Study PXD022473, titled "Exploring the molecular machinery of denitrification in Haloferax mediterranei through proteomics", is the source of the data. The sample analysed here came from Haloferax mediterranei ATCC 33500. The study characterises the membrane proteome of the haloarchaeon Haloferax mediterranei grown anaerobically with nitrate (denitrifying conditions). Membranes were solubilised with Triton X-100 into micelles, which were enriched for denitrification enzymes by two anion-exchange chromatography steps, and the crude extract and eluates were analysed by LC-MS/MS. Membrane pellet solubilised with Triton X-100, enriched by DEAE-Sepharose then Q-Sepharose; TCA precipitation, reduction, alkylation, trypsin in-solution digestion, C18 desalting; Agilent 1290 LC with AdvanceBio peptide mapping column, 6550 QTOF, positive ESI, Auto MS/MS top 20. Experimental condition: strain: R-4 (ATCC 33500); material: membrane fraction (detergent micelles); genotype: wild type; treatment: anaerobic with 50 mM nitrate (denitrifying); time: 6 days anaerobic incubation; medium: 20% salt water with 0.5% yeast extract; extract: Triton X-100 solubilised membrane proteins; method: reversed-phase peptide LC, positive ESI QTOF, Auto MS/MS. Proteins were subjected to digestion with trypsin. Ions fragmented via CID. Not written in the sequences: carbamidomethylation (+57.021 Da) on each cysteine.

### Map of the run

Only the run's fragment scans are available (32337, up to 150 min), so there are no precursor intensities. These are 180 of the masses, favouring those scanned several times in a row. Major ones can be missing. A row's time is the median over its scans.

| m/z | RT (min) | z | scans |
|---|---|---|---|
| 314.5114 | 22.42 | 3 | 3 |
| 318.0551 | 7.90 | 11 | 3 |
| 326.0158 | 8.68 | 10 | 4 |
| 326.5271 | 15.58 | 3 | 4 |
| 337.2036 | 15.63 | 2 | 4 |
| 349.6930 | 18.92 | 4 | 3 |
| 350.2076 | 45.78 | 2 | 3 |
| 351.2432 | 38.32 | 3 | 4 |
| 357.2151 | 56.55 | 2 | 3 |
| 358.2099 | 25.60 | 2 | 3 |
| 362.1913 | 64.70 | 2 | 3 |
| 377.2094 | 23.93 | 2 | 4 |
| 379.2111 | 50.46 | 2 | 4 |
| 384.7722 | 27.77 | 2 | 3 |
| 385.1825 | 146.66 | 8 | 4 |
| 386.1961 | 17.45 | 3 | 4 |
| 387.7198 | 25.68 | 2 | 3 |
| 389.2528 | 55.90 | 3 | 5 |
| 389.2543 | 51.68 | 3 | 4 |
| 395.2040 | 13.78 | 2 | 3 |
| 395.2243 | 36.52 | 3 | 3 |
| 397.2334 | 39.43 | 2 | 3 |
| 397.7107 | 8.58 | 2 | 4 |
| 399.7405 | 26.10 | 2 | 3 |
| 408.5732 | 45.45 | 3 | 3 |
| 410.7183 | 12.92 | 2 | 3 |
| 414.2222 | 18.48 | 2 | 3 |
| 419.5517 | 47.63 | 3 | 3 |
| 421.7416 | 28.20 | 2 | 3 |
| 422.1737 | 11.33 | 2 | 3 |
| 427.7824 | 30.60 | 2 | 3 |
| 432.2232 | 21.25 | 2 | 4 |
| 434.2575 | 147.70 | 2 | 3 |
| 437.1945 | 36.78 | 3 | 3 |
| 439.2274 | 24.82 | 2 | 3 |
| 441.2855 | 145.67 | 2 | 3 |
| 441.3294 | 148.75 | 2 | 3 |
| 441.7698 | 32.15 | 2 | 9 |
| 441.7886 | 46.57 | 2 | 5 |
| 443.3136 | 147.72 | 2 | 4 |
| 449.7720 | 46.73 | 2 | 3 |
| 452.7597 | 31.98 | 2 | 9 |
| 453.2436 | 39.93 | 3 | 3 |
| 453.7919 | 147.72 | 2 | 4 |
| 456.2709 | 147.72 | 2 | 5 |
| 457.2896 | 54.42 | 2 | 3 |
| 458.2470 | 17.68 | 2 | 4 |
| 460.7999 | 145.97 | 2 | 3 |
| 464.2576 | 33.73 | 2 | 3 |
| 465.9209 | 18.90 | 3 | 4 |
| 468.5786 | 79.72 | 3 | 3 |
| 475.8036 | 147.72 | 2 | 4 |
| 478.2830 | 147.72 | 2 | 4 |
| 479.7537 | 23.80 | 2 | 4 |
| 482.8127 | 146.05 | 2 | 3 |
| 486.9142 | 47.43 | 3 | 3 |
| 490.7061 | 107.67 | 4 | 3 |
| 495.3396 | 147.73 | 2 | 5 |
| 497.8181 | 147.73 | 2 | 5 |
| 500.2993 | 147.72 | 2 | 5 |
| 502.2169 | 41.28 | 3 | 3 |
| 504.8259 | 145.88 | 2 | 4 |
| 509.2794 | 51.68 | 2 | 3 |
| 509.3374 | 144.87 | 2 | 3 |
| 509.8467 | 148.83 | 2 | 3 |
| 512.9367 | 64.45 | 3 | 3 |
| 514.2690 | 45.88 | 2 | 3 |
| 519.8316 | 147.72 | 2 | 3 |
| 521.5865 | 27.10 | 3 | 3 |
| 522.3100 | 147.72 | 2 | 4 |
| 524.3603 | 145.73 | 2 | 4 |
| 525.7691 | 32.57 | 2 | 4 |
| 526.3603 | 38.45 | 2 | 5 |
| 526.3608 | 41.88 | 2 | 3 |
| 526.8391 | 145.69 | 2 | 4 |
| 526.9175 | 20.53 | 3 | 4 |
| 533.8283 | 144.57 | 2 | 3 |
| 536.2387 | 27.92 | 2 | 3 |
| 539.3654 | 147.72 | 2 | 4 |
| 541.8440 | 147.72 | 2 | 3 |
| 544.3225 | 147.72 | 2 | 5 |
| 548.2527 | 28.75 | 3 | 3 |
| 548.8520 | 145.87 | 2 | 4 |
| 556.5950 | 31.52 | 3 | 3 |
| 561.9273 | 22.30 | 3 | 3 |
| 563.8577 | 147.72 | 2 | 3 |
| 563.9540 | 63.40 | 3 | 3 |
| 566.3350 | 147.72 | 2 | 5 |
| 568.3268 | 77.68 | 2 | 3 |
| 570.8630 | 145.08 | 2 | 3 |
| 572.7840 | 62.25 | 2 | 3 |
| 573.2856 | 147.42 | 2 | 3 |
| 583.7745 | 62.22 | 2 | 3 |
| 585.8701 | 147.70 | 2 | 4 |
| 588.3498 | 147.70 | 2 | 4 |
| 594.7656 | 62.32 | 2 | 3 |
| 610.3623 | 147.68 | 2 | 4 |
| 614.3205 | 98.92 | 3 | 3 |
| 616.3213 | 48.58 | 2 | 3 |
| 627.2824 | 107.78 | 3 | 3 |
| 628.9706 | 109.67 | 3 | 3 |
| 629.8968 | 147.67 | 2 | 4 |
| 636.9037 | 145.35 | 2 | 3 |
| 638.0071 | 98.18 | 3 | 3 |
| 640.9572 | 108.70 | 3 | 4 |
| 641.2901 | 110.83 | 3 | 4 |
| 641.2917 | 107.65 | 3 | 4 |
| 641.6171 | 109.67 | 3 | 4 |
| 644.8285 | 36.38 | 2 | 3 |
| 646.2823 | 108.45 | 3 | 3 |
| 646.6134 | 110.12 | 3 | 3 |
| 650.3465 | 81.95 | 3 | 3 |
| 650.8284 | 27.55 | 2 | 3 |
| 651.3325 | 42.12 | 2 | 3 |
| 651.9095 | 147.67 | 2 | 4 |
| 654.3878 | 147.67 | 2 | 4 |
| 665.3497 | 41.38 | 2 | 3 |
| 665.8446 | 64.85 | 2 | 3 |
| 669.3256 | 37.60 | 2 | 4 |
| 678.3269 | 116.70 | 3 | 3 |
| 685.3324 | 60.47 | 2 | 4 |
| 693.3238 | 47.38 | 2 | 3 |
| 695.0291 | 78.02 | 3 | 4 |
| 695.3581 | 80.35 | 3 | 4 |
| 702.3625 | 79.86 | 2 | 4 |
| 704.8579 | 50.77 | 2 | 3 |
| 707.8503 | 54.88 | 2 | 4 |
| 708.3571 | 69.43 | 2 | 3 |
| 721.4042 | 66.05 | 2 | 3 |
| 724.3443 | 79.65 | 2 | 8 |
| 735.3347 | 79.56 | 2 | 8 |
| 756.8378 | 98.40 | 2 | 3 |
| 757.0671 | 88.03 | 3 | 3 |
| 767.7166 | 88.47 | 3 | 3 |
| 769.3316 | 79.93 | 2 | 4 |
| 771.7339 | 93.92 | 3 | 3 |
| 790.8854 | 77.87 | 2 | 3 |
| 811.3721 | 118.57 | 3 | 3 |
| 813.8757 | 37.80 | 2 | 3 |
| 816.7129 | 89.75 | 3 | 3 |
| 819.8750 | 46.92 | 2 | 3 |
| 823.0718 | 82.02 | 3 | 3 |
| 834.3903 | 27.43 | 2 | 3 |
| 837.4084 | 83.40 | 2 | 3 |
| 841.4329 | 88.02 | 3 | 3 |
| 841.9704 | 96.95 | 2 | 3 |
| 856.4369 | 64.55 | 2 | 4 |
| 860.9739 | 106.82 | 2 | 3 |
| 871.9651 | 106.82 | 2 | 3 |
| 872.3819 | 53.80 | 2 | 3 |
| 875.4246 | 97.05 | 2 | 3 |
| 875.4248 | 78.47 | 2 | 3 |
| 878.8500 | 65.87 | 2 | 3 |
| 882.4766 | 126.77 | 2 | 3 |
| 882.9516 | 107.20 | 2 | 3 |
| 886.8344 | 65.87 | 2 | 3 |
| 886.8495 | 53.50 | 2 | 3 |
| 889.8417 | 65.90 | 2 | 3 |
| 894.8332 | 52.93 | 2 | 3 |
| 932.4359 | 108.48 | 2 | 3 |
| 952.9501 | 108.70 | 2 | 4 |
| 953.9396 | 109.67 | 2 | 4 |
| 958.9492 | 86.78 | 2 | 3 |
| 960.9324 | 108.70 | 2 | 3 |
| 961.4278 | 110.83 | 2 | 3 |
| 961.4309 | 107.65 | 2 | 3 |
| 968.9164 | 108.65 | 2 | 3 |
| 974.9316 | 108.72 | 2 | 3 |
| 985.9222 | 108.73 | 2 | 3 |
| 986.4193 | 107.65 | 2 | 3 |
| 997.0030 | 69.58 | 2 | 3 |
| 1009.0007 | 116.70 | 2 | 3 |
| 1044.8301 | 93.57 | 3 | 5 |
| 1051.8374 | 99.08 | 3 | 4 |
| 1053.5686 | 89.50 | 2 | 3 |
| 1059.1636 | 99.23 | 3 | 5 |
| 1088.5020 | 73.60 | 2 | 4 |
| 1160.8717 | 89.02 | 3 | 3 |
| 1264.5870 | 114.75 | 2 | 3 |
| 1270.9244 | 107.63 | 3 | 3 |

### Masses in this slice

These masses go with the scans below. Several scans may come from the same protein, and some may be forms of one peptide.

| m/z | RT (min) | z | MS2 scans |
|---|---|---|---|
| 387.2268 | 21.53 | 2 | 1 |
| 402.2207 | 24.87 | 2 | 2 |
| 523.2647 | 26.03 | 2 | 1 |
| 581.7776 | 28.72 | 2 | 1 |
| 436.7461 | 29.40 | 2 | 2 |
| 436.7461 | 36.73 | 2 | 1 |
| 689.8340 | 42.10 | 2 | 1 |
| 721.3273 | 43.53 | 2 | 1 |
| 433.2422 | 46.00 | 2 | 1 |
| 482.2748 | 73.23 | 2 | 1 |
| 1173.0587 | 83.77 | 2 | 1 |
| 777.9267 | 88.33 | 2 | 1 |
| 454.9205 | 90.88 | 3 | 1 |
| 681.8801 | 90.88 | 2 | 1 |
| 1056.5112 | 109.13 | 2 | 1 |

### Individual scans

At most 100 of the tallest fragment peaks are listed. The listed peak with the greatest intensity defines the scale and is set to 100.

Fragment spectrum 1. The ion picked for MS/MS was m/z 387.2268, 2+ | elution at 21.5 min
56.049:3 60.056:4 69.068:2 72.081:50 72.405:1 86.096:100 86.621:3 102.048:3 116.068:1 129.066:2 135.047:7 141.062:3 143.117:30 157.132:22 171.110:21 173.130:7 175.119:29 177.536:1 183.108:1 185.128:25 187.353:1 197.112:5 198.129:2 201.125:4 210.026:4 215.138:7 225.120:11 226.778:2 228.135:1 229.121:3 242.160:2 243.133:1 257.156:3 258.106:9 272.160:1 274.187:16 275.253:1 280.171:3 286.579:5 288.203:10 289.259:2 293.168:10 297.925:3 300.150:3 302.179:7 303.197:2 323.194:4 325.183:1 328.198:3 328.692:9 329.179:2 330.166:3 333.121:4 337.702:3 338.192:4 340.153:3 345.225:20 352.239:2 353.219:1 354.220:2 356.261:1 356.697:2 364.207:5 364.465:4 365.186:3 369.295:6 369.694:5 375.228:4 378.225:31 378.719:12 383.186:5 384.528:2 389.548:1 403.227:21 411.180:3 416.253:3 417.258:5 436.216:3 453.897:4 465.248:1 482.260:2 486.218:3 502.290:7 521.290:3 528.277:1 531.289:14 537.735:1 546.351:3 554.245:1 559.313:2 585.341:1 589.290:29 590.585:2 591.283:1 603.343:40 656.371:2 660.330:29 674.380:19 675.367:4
ID: VATVEVR
Match probability: 0.90
Peak annotations: 175.119 y1, 274.187 y2, 403.227 y3, 502.290 y4, 603.343 y5, 302.179 y5++, 674.380 y6, 337.702 y6++, 171.110 b2, 272.160 b3, 585.341 y5-H2O, 293.168 y5-H2O++, 656.371 y6-H2O, 328.692 y6-H2O++, 329.179 y6-NH3++, 353.219 b4-H2O, 482.260 b5-H2O, 143.117 a2, 378.225 precursor-H2O++, 378.719 precursor-NH3++, 330.166 internal-TVE, 72.081 immonium V

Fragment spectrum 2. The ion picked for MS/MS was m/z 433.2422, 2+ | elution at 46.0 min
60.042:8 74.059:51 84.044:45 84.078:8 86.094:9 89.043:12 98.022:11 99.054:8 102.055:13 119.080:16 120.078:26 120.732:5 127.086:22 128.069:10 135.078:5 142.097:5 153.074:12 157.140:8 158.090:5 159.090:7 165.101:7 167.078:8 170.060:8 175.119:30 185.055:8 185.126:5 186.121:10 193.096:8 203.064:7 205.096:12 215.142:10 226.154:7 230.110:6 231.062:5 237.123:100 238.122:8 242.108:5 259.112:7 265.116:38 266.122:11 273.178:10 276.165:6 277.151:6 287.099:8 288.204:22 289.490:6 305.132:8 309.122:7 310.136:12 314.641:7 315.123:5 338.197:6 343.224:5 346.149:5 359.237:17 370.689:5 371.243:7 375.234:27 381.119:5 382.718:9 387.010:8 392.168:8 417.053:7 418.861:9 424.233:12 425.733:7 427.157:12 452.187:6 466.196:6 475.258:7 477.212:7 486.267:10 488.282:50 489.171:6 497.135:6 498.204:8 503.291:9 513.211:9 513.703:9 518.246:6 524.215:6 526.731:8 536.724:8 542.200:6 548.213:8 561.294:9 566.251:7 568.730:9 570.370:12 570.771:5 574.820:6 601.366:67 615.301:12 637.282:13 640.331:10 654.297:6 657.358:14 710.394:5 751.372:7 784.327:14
ID: TYLEALR
Match probability: 0.99
Peak annotations: 175.119 y1, 288.204 y2, 359.237 y3, 488.282 y4, 601.366 y5, 382.718 y6++, 265.116 b2, 158.090 y1-NH3, 74.059 a1, 237.123 a2, 424.233 precursor-H2O++, 84.044 immonium E-H2O, 86.094 immonium L/I, 102.055 immonium E

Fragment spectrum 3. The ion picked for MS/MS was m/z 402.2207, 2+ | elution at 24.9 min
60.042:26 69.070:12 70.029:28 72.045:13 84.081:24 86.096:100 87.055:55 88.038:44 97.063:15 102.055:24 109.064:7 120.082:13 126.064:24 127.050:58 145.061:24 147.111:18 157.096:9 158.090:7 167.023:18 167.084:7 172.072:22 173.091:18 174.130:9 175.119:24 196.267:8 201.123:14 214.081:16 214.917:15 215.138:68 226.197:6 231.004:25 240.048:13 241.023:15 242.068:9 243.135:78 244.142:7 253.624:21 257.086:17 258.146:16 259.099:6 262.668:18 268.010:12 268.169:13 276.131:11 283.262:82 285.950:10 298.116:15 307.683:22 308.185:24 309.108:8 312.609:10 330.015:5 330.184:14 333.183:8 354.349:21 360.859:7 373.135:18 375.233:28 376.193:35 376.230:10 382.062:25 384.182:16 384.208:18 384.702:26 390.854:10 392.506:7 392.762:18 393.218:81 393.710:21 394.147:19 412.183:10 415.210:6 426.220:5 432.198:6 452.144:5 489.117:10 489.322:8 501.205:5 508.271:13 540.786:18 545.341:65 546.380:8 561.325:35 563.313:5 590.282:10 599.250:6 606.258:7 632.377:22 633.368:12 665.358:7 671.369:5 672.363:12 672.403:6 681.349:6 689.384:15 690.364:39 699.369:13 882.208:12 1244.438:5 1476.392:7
ID: NGSGLSIR
Match probability: 0.98
Peak annotations: 175.119 y1, 375.233 y3, 545.341 y5, 632.377 y6, 689.384 y7, 172.072 b2, 259.099 b3, 158.090 y1-NH3, 307.683 y6-H2O++, 672.363 y7-NH3, 298.116 b4-H2O, 412.183 b5-NH3, 87.055 a1, 393.218 precursor-H2O++, 393.710 precursor-NH3++, 258.146 internal-SGL, 86.096 immonium L/I

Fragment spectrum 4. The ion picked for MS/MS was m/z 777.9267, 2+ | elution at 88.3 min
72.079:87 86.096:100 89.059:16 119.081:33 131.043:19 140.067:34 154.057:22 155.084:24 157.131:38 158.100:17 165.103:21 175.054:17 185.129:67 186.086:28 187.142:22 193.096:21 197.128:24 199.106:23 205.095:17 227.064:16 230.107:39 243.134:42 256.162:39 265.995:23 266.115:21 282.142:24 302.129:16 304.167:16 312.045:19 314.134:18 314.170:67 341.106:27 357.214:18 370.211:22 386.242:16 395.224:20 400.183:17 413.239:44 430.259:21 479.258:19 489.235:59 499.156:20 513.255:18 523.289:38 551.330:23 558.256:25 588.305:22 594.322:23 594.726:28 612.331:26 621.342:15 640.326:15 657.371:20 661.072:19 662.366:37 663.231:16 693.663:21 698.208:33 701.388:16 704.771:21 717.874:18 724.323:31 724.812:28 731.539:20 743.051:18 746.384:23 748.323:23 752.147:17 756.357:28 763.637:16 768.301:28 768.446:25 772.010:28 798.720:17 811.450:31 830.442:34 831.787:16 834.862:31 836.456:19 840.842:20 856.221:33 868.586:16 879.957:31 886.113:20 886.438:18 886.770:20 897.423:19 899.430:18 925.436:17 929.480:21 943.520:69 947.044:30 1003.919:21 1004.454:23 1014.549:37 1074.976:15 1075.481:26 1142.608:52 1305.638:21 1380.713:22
ID: ELAVQALELVANER
Match probability: 0.99
Peak annotations: 304.167 y2, 489.235 y4, 588.305 y5, 701.388 y6, 830.442 y7, 943.520 y8, 1014.549 y9, 1142.608 y10, 621.342 y11++, 243.134 b2, 314.170 b3, 413.239 b4, 612.331 b6, 1380.713 b13, 395.224 b4-H2O, 523.289 b5-H2O, 594.322 b6-H2O, 836.456 b8-H2O, 72.079 immonium V, 86.096 immonium L/I

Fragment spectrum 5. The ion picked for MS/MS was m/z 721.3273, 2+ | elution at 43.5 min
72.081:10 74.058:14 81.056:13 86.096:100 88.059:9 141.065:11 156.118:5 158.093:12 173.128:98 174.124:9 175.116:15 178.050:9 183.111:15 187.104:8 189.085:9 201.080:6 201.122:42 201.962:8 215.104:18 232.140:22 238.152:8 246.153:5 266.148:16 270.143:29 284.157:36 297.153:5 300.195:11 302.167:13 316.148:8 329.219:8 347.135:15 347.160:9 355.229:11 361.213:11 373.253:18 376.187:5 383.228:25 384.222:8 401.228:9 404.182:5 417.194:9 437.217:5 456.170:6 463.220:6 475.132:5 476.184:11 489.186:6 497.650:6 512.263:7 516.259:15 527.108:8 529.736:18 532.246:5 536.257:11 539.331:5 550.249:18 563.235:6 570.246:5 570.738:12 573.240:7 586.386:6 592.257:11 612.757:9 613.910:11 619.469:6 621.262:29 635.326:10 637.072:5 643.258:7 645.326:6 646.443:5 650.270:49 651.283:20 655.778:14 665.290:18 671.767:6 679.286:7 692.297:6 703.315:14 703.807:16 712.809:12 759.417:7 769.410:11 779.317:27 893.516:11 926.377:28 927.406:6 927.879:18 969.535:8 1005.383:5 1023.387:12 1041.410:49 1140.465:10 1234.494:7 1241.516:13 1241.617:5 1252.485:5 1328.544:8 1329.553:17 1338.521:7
ID: ISTVDFESTDDGR
Match probability: 0.99
Peak annotations: 175.116 y1, 232.140 y2, 347.160 y3, 563.235 y5, 650.270 y6, 779.317 y7, 926.377 y8, 1041.410 y9, 1140.465 y10, 570.738 y10++, 1241.516 y11, 621.262 y11++, 1328.544 y12, 201.122 b2, 302.167 b3, 401.228 b4, 516.259 b5, 158.093 y1-NH3, 1023.387 y9-H2O, 612.757 y11-NH3++, 655.778 y12-H2O++, 183.111 b2-H2O, 284.157 b3-H2O, 383.228 b4-H2O, 645.326 b6-H2O, 173.128 a2, 712.809 precursor-NH3++, 189.085 internal-ST, 316.148 internal-TVD, 72.081 immonium V, 74.058 immonium T, 86.096 immonium L/I

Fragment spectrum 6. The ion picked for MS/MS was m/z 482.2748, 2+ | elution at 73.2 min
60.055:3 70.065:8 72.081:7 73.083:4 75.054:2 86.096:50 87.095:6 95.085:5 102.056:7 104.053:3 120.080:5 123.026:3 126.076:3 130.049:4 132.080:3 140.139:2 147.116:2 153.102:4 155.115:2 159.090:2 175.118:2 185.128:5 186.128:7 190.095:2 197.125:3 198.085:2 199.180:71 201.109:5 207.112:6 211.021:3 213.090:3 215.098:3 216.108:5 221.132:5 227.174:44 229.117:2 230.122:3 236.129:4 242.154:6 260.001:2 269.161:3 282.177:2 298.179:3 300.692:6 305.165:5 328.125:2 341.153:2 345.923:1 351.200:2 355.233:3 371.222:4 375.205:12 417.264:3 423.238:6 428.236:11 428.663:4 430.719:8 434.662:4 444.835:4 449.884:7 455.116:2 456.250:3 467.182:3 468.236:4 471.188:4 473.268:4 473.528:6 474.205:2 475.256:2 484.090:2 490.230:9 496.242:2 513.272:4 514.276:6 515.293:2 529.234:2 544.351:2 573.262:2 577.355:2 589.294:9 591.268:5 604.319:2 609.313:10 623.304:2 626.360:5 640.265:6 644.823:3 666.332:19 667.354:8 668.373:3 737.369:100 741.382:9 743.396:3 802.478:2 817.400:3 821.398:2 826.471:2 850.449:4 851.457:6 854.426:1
ID: LLAGWTFR
Match probability: 0.99
Peak annotations: 175.118 y1, 423.238 y3, 609.313 y4, 666.332 y5, 737.369 y6, 850.449 y7, 227.174 b2, 355.233 b4, 199.180 a2, 473.268 precursor-H2O++, 185.128 internal-LA, 86.096 immonium L/I, 120.080 immonium F, 159.090 immonium W

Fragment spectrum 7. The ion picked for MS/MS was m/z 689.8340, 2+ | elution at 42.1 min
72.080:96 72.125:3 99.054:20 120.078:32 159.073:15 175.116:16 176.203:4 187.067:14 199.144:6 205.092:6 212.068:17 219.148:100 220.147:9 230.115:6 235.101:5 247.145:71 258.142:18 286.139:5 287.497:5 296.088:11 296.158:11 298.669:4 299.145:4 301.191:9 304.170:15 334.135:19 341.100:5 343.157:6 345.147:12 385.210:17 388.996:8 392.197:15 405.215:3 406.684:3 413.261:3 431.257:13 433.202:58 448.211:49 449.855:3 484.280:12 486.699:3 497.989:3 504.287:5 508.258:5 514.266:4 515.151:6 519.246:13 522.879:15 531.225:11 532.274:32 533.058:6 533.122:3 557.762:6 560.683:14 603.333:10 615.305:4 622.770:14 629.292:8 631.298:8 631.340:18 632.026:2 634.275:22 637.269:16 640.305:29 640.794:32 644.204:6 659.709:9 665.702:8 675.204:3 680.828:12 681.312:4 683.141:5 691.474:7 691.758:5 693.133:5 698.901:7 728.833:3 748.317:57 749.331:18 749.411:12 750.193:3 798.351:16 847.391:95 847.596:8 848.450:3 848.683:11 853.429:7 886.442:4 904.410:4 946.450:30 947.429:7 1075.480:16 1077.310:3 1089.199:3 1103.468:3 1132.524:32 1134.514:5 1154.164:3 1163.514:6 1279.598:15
ID: VFGEVVNDAGSER
Match probability: 0.99
Peak annotations: 175.116 y1, 448.211 y4, 519.246 y5, 634.275 y6, 748.317 y7, 847.391 y8, 946.450 y9, 1075.480 y10, 1132.524 y11, 1279.598 y12, 640.305 y12++, 247.145 b2, 304.170 b3, 433.202 b4, 532.274 b5, 631.340 b6, 557.762 y11-H2O++, 631.298 y12-H2O++, 514.266 b5-H2O, 219.148 a2, 680.828 precursor-H2O++, 681.312 precursor-NH3++, 199.144 internal-VV, 286.139 internal-GEV, 334.135 internal-FGE, 72.080 immonium V, 120.078 immonium F

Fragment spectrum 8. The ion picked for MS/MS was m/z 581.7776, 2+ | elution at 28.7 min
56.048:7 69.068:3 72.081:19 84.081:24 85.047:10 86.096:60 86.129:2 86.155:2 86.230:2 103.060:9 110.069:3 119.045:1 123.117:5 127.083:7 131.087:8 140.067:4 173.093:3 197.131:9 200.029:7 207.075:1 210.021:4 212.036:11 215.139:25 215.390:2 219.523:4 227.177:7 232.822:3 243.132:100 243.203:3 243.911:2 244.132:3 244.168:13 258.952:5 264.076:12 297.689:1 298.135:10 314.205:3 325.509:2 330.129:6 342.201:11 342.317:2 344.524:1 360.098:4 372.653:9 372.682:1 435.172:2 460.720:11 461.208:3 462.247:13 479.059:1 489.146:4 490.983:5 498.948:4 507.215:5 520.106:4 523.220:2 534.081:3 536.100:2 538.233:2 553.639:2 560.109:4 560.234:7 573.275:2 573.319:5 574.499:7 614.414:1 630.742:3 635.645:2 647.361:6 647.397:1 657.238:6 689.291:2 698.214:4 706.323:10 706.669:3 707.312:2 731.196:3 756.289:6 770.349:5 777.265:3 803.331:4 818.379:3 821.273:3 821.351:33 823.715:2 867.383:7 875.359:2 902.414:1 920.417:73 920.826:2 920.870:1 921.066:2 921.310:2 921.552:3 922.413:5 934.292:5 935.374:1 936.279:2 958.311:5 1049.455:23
ID: IEVDDEESVK
Match probability: 0.99
Peak annotations: 462.247 y4, 706.323 y6, 821.351 y7, 920.417 y8, 460.720 y8++, 1049.455 y9, 243.132 b2, 342.201 b3, 689.291 y6-NH3, 803.331 y7-H2O, 902.414 y8-H2O, 215.139 a2, 314.205 a3, 330.129 internal-VDD, 489.146 internal-DDEE, 72.081 immonium V, 84.081 immonium K-NH3, 86.096 immonium L/I, 244.132 b2 13C

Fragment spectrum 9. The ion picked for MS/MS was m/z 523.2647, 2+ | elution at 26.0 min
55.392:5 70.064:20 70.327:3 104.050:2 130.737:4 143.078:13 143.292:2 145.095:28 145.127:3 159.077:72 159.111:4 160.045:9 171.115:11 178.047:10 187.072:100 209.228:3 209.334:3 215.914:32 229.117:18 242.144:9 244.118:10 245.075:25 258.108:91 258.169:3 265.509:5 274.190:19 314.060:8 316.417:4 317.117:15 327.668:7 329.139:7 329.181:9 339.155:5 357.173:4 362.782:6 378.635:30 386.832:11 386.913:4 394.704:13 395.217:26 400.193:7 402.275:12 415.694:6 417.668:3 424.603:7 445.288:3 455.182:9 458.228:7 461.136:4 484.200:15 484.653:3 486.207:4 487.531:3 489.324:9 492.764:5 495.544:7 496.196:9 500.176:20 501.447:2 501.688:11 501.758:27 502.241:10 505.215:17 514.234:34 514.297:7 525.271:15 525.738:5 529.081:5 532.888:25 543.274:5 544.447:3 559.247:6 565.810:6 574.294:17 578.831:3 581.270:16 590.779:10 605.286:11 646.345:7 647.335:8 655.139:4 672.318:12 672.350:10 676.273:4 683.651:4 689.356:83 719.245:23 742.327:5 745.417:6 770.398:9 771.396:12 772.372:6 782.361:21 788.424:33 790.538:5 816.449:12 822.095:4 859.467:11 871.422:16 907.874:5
ID: DAAVEDK(+43.01)VR
Match probability: 0.90
Peak annotations: 274.190 y2, 445.288 y3, 689.356 y5, 788.424 y6, 859.467 y7, 187.072 b2, 258.108 b3, 357.173 b4, 871.422 b8, 672.318 y5-NH3, 771.396 y6-NH3, 159.077 a2, 329.181 a4

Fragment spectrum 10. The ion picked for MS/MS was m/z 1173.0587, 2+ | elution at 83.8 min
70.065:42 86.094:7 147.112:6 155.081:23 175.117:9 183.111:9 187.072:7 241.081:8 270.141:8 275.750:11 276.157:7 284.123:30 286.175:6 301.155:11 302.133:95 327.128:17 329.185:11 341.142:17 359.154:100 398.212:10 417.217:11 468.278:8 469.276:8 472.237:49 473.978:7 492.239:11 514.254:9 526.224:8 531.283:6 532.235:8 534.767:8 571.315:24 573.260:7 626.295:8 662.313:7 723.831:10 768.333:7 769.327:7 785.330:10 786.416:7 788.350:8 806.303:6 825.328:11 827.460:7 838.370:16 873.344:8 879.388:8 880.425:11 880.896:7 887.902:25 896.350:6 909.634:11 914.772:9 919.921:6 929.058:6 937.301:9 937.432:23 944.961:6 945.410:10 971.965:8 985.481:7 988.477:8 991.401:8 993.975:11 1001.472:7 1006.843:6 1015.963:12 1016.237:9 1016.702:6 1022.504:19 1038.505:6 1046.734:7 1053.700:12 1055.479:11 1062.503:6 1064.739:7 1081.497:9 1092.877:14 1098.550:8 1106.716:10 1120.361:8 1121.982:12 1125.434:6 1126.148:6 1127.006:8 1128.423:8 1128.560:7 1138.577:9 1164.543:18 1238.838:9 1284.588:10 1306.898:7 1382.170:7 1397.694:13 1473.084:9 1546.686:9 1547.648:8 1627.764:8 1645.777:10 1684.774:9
ID: VTSFDTDSHVGTGELVEVLGPEG
Match probability: 0.90
Peak annotations: 302.133 y3, 359.154 y4, 472.237 y5, 571.315 y6, 1098.550 y11, 1546.686 b15, 1645.777 b16, 887.902 b17++, 937.432 b18++, 993.975 b19++, 1022.504 b20++, 187.072 y2-H2O, 284.123 y3-H2O, 341.142 y4-H2O, 183.111 b2-H2O, 270.141 b3-H2O, 417.217 b4-H2O, 532.235 b5-H2O, 1627.764 b16-H2O, 1164.543 precursor-NH3++, 155.081 internal-GP, 70.065 immonium P, 86.094 immonium L/I

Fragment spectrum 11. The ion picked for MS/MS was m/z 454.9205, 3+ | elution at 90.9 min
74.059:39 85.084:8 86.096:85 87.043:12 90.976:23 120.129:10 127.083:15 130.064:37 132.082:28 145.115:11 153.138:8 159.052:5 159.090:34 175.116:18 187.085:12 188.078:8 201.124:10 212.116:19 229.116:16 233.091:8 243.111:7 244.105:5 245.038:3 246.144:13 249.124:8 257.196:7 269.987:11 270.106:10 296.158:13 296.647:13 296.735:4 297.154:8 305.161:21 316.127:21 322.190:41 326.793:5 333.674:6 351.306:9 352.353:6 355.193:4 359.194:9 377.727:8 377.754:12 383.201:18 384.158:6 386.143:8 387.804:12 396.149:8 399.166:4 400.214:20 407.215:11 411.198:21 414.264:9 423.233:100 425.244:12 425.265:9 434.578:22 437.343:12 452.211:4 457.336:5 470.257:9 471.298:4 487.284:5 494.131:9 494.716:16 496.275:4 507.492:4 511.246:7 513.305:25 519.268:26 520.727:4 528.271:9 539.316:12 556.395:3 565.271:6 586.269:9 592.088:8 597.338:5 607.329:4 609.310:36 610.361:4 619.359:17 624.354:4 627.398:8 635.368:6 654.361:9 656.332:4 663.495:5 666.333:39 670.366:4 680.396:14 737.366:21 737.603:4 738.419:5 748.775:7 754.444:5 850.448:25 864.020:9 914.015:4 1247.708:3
Relative to scan 6, the neutral mass is about 399.20 Da heavier. Recurring here: that scan's y1, y3, y4, y5, y6 and y7. Moved by the same mass: scan 6's b4 to 754.444 (b7 here).
ID: LDK(+43.01)LLAGWTFR
Match probability: 0.85
Other possibilities: other, 0.15
Peak annotations: 175.116 y1, 322.190 y2, 423.233 y3, 609.310 y4, 305.161 y4++, 666.333 y5, 333.674 y5++, 737.366 y6, 850.448 y7, 229.116 b2, 400.214 b3, 513.305 b4, 754.444 b7, 377.727 b7++, 296.158 y4-H2O++, 296.647 y4-NH3++, 496.275 b4-NH3, 680.396 b6-NH3, 201.124 a2, 244.105 internal-GW, 249.124 internal-TF, 74.059 immonium T, 86.096 immonium L/I, 159.090 immonium W

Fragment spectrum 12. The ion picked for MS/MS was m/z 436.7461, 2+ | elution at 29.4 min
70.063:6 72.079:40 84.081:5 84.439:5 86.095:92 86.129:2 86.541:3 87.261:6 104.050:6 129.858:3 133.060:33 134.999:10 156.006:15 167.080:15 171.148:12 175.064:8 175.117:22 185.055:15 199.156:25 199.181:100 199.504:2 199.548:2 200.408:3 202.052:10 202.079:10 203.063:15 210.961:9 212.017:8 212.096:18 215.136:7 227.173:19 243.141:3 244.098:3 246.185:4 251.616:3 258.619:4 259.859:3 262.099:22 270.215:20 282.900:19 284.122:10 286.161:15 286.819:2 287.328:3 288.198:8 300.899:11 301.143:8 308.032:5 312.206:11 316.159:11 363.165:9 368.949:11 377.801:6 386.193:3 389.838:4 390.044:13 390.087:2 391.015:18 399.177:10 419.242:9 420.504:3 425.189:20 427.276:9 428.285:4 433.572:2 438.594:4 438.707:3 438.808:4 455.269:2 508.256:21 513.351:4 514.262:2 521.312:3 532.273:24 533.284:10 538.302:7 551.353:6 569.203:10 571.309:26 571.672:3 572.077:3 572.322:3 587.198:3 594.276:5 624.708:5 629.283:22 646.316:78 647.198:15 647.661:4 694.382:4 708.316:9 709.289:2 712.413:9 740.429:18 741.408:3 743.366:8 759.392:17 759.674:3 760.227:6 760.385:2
ID: LLQDDLR
Match probability: 0.75
Other possibilities: other, 0.25
Peak annotations: 175.117 y1, 288.198 y2, 646.316 y5, 759.392 y6, 227.173 b2, 386.193 y3-NH3, 629.283 y5-NH3, 199.181 a2, 86.095 immonium L/I

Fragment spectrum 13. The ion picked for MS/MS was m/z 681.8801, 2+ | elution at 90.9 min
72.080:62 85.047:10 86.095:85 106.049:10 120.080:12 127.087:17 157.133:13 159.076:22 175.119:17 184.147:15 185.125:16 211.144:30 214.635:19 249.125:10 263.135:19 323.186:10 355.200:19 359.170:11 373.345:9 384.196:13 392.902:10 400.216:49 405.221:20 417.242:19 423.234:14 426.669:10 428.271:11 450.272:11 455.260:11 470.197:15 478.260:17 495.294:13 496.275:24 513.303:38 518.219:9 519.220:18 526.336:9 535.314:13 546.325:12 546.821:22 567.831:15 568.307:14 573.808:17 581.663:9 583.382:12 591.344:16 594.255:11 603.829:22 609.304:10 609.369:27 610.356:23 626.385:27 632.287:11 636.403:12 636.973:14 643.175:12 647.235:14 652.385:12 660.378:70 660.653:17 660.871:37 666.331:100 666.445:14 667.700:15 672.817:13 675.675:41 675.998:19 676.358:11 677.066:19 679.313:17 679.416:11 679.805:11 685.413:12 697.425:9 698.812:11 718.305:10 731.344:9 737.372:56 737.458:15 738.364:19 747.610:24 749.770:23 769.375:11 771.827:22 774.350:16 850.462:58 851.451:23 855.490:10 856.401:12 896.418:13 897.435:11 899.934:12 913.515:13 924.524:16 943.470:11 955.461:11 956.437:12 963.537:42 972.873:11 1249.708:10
The same neutral mass as scan 11, at another charge and at about the same time. A modification may sit on another residue here, which would move the fragments between the two sites. Recurring here: scan 11's b3, b4, y1, y3, y4, y5, y6 and y7.
ID: (+43.01)-LDKLLAGWTFR
Match probability: 0.90
Peak annotations: 175.119 y1, 423.234 y3, 609.304 y4, 666.331 y5, 737.372 y6, 850.462 y7, 963.537 y8, 546.325 y9++, 603.829 y10++, 400.216 b3, 513.303 b4, 626.385 b5, 697.425 b6, 405.221 y3-H2O, 495.294 b4-H2O, 496.275 b4-NH3, 609.369 b5-NH3, 679.416 b6-H2O, 86.095 immonium L/I, 120.080 immonium F

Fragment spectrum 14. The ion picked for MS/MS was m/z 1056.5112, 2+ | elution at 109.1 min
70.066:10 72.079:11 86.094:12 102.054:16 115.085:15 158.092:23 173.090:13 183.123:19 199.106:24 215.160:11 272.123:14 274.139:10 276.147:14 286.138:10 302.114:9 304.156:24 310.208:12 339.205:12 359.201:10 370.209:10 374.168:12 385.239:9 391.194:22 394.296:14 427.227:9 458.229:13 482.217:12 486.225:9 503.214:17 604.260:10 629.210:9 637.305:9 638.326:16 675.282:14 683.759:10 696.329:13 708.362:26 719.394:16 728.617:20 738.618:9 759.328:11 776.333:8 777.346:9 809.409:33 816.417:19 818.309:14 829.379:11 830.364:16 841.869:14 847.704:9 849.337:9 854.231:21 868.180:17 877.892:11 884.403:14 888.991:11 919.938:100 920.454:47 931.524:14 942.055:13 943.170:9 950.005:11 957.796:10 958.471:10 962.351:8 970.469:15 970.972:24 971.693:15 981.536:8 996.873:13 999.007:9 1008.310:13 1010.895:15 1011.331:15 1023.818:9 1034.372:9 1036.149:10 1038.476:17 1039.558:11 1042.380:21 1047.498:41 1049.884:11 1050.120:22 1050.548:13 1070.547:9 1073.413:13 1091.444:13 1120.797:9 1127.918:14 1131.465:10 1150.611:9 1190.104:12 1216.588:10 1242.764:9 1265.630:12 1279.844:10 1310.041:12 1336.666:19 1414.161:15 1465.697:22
ID: TATPEFEADEVITAFVSER
Match probability: 0.99
Peak annotations: 304.156 y2, 391.194 y3, 708.362 y6, 809.409 y7, 1150.611 y10, 1265.630 y11, 1336.666 y12, 1465.697 y13, 919.938 y16++, 970.469 y17++, 173.090 b2, 274.139 b3, 776.333 b7, 1091.444 b10, 158.092 y1-NH3, 374.168 y3-NH3, 482.217 b5-H2O, 829.379 b8-H2O, 1047.498 precursor-H2O++, 385.239 internal-VITA, 503.214 internal-PEFE, 70.066 immonium P, 72.079 immonium V, 86.094 immonium L/I, 102.054 immonium E, 970.972 y17++ 13C

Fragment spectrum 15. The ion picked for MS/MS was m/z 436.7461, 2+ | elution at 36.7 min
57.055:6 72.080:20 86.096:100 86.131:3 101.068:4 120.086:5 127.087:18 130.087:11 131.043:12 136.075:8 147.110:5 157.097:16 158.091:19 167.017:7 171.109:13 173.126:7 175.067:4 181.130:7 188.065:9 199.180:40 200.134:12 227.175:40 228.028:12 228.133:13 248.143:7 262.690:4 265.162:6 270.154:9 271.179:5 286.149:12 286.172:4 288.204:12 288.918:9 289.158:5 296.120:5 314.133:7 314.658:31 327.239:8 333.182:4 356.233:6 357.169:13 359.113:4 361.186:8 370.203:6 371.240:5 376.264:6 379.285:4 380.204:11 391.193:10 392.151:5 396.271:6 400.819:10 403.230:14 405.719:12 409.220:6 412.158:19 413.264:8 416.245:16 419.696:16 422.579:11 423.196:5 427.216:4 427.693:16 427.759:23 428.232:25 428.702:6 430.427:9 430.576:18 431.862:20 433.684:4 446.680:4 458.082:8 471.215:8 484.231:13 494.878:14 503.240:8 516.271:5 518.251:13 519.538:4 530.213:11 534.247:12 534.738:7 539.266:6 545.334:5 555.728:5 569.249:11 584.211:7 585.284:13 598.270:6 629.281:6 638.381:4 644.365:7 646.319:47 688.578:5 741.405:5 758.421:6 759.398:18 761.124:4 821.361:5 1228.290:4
ID: LLQDDLR
Match probability: 0.99
Peak annotations: 288.204 y2, 403.230 y3, 518.251 y4, 646.319 y5, 759.398 y6, 380.204 y6++, 227.175 b2, 585.284 b5, 158.091 y1-NH3, 271.179 y2-NH3, 629.281 y5-NH3, 314.658 y5-H2O++, 199.180 a2, 327.239 a3, 428.232 precursor-NH3++, 86.096 immonium L/I

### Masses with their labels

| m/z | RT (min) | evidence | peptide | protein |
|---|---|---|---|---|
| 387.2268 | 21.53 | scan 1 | VATVEVR | Transcriptional initiation protein Tat (I3R552) |
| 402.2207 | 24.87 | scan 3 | NGSGLSIR | 30S ribosomal protein S1 (I3R4L7) |
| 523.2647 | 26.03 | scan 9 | DAAVEDK(+43.01)VR | 30S ribosomal protein S1 (I3R4L7) |
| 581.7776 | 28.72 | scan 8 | IEVDDEESVK | Transcriptional initiation protein Tat (I3R552) |
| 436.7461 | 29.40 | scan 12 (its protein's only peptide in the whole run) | LLQDDLR (uncertain) | Baseplate protein J-like barrel domain-containing protein (I3RA24), if the peptide is right (rests on one peptide) |
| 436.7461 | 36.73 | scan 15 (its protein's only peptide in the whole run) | LLQDDLR | Baseplate protein J-like barrel domain-containing protein (I3RA24) (rests on one peptide) |
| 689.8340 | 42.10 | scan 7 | VFGEVVNDAGSER | Transcriptional initiation protein Tat (I3R552) |
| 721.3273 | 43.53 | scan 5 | ISTVDFESTDDGR | Transcriptional initiation protein Tat (I3R552) |
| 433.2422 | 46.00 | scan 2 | TYLEALR | Rpa-associated protein (I3R4G4) |
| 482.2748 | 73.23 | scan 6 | LLAGWTFR | 30S ribosomal protein S1 (I3R4L7) |
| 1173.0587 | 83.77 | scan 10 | VTSFDTDSHVGTGELVEVLGPEG | 30S ribosomal protein S1 (I3R4L7) |
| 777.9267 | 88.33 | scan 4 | ELAVQALELVANER | Rpa-associated protein (I3R4G4) |
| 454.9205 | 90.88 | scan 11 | LDK(+43.01)LLAGWTFR | 30S ribosomal protein S1 (I3R4L7) |
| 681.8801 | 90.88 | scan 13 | (+43.01)-LDKLLAGWTFR | 30S ribosomal protein S1 (I3R4L7) |
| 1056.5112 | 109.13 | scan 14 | TATPEFEADEVITAFVSER | 30S ribosomal protein S1 (I3R4L7) |

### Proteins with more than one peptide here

- Scans 1, 5, 7 and 8: 4 peptides of Transcriptional initiation protein Tat (HFX_1656, I3R552). These scans cover residues 50-62 and 65-94 of its 130 residues.
- Scans 2 and 4: 2 peptides of Rpa-associated protein (HFX_1414, I3R4G4). These scans cover residues 197-217 of its 629 residues.
- Scans 3, 6, 9, 10, 11, 13 and 14: 6 peptides of 30S ribosomal protein S1 (HFX_1469, I3R4L7). These scans cover residues 4-41, 54-62 and 65-87 of its 87 residues.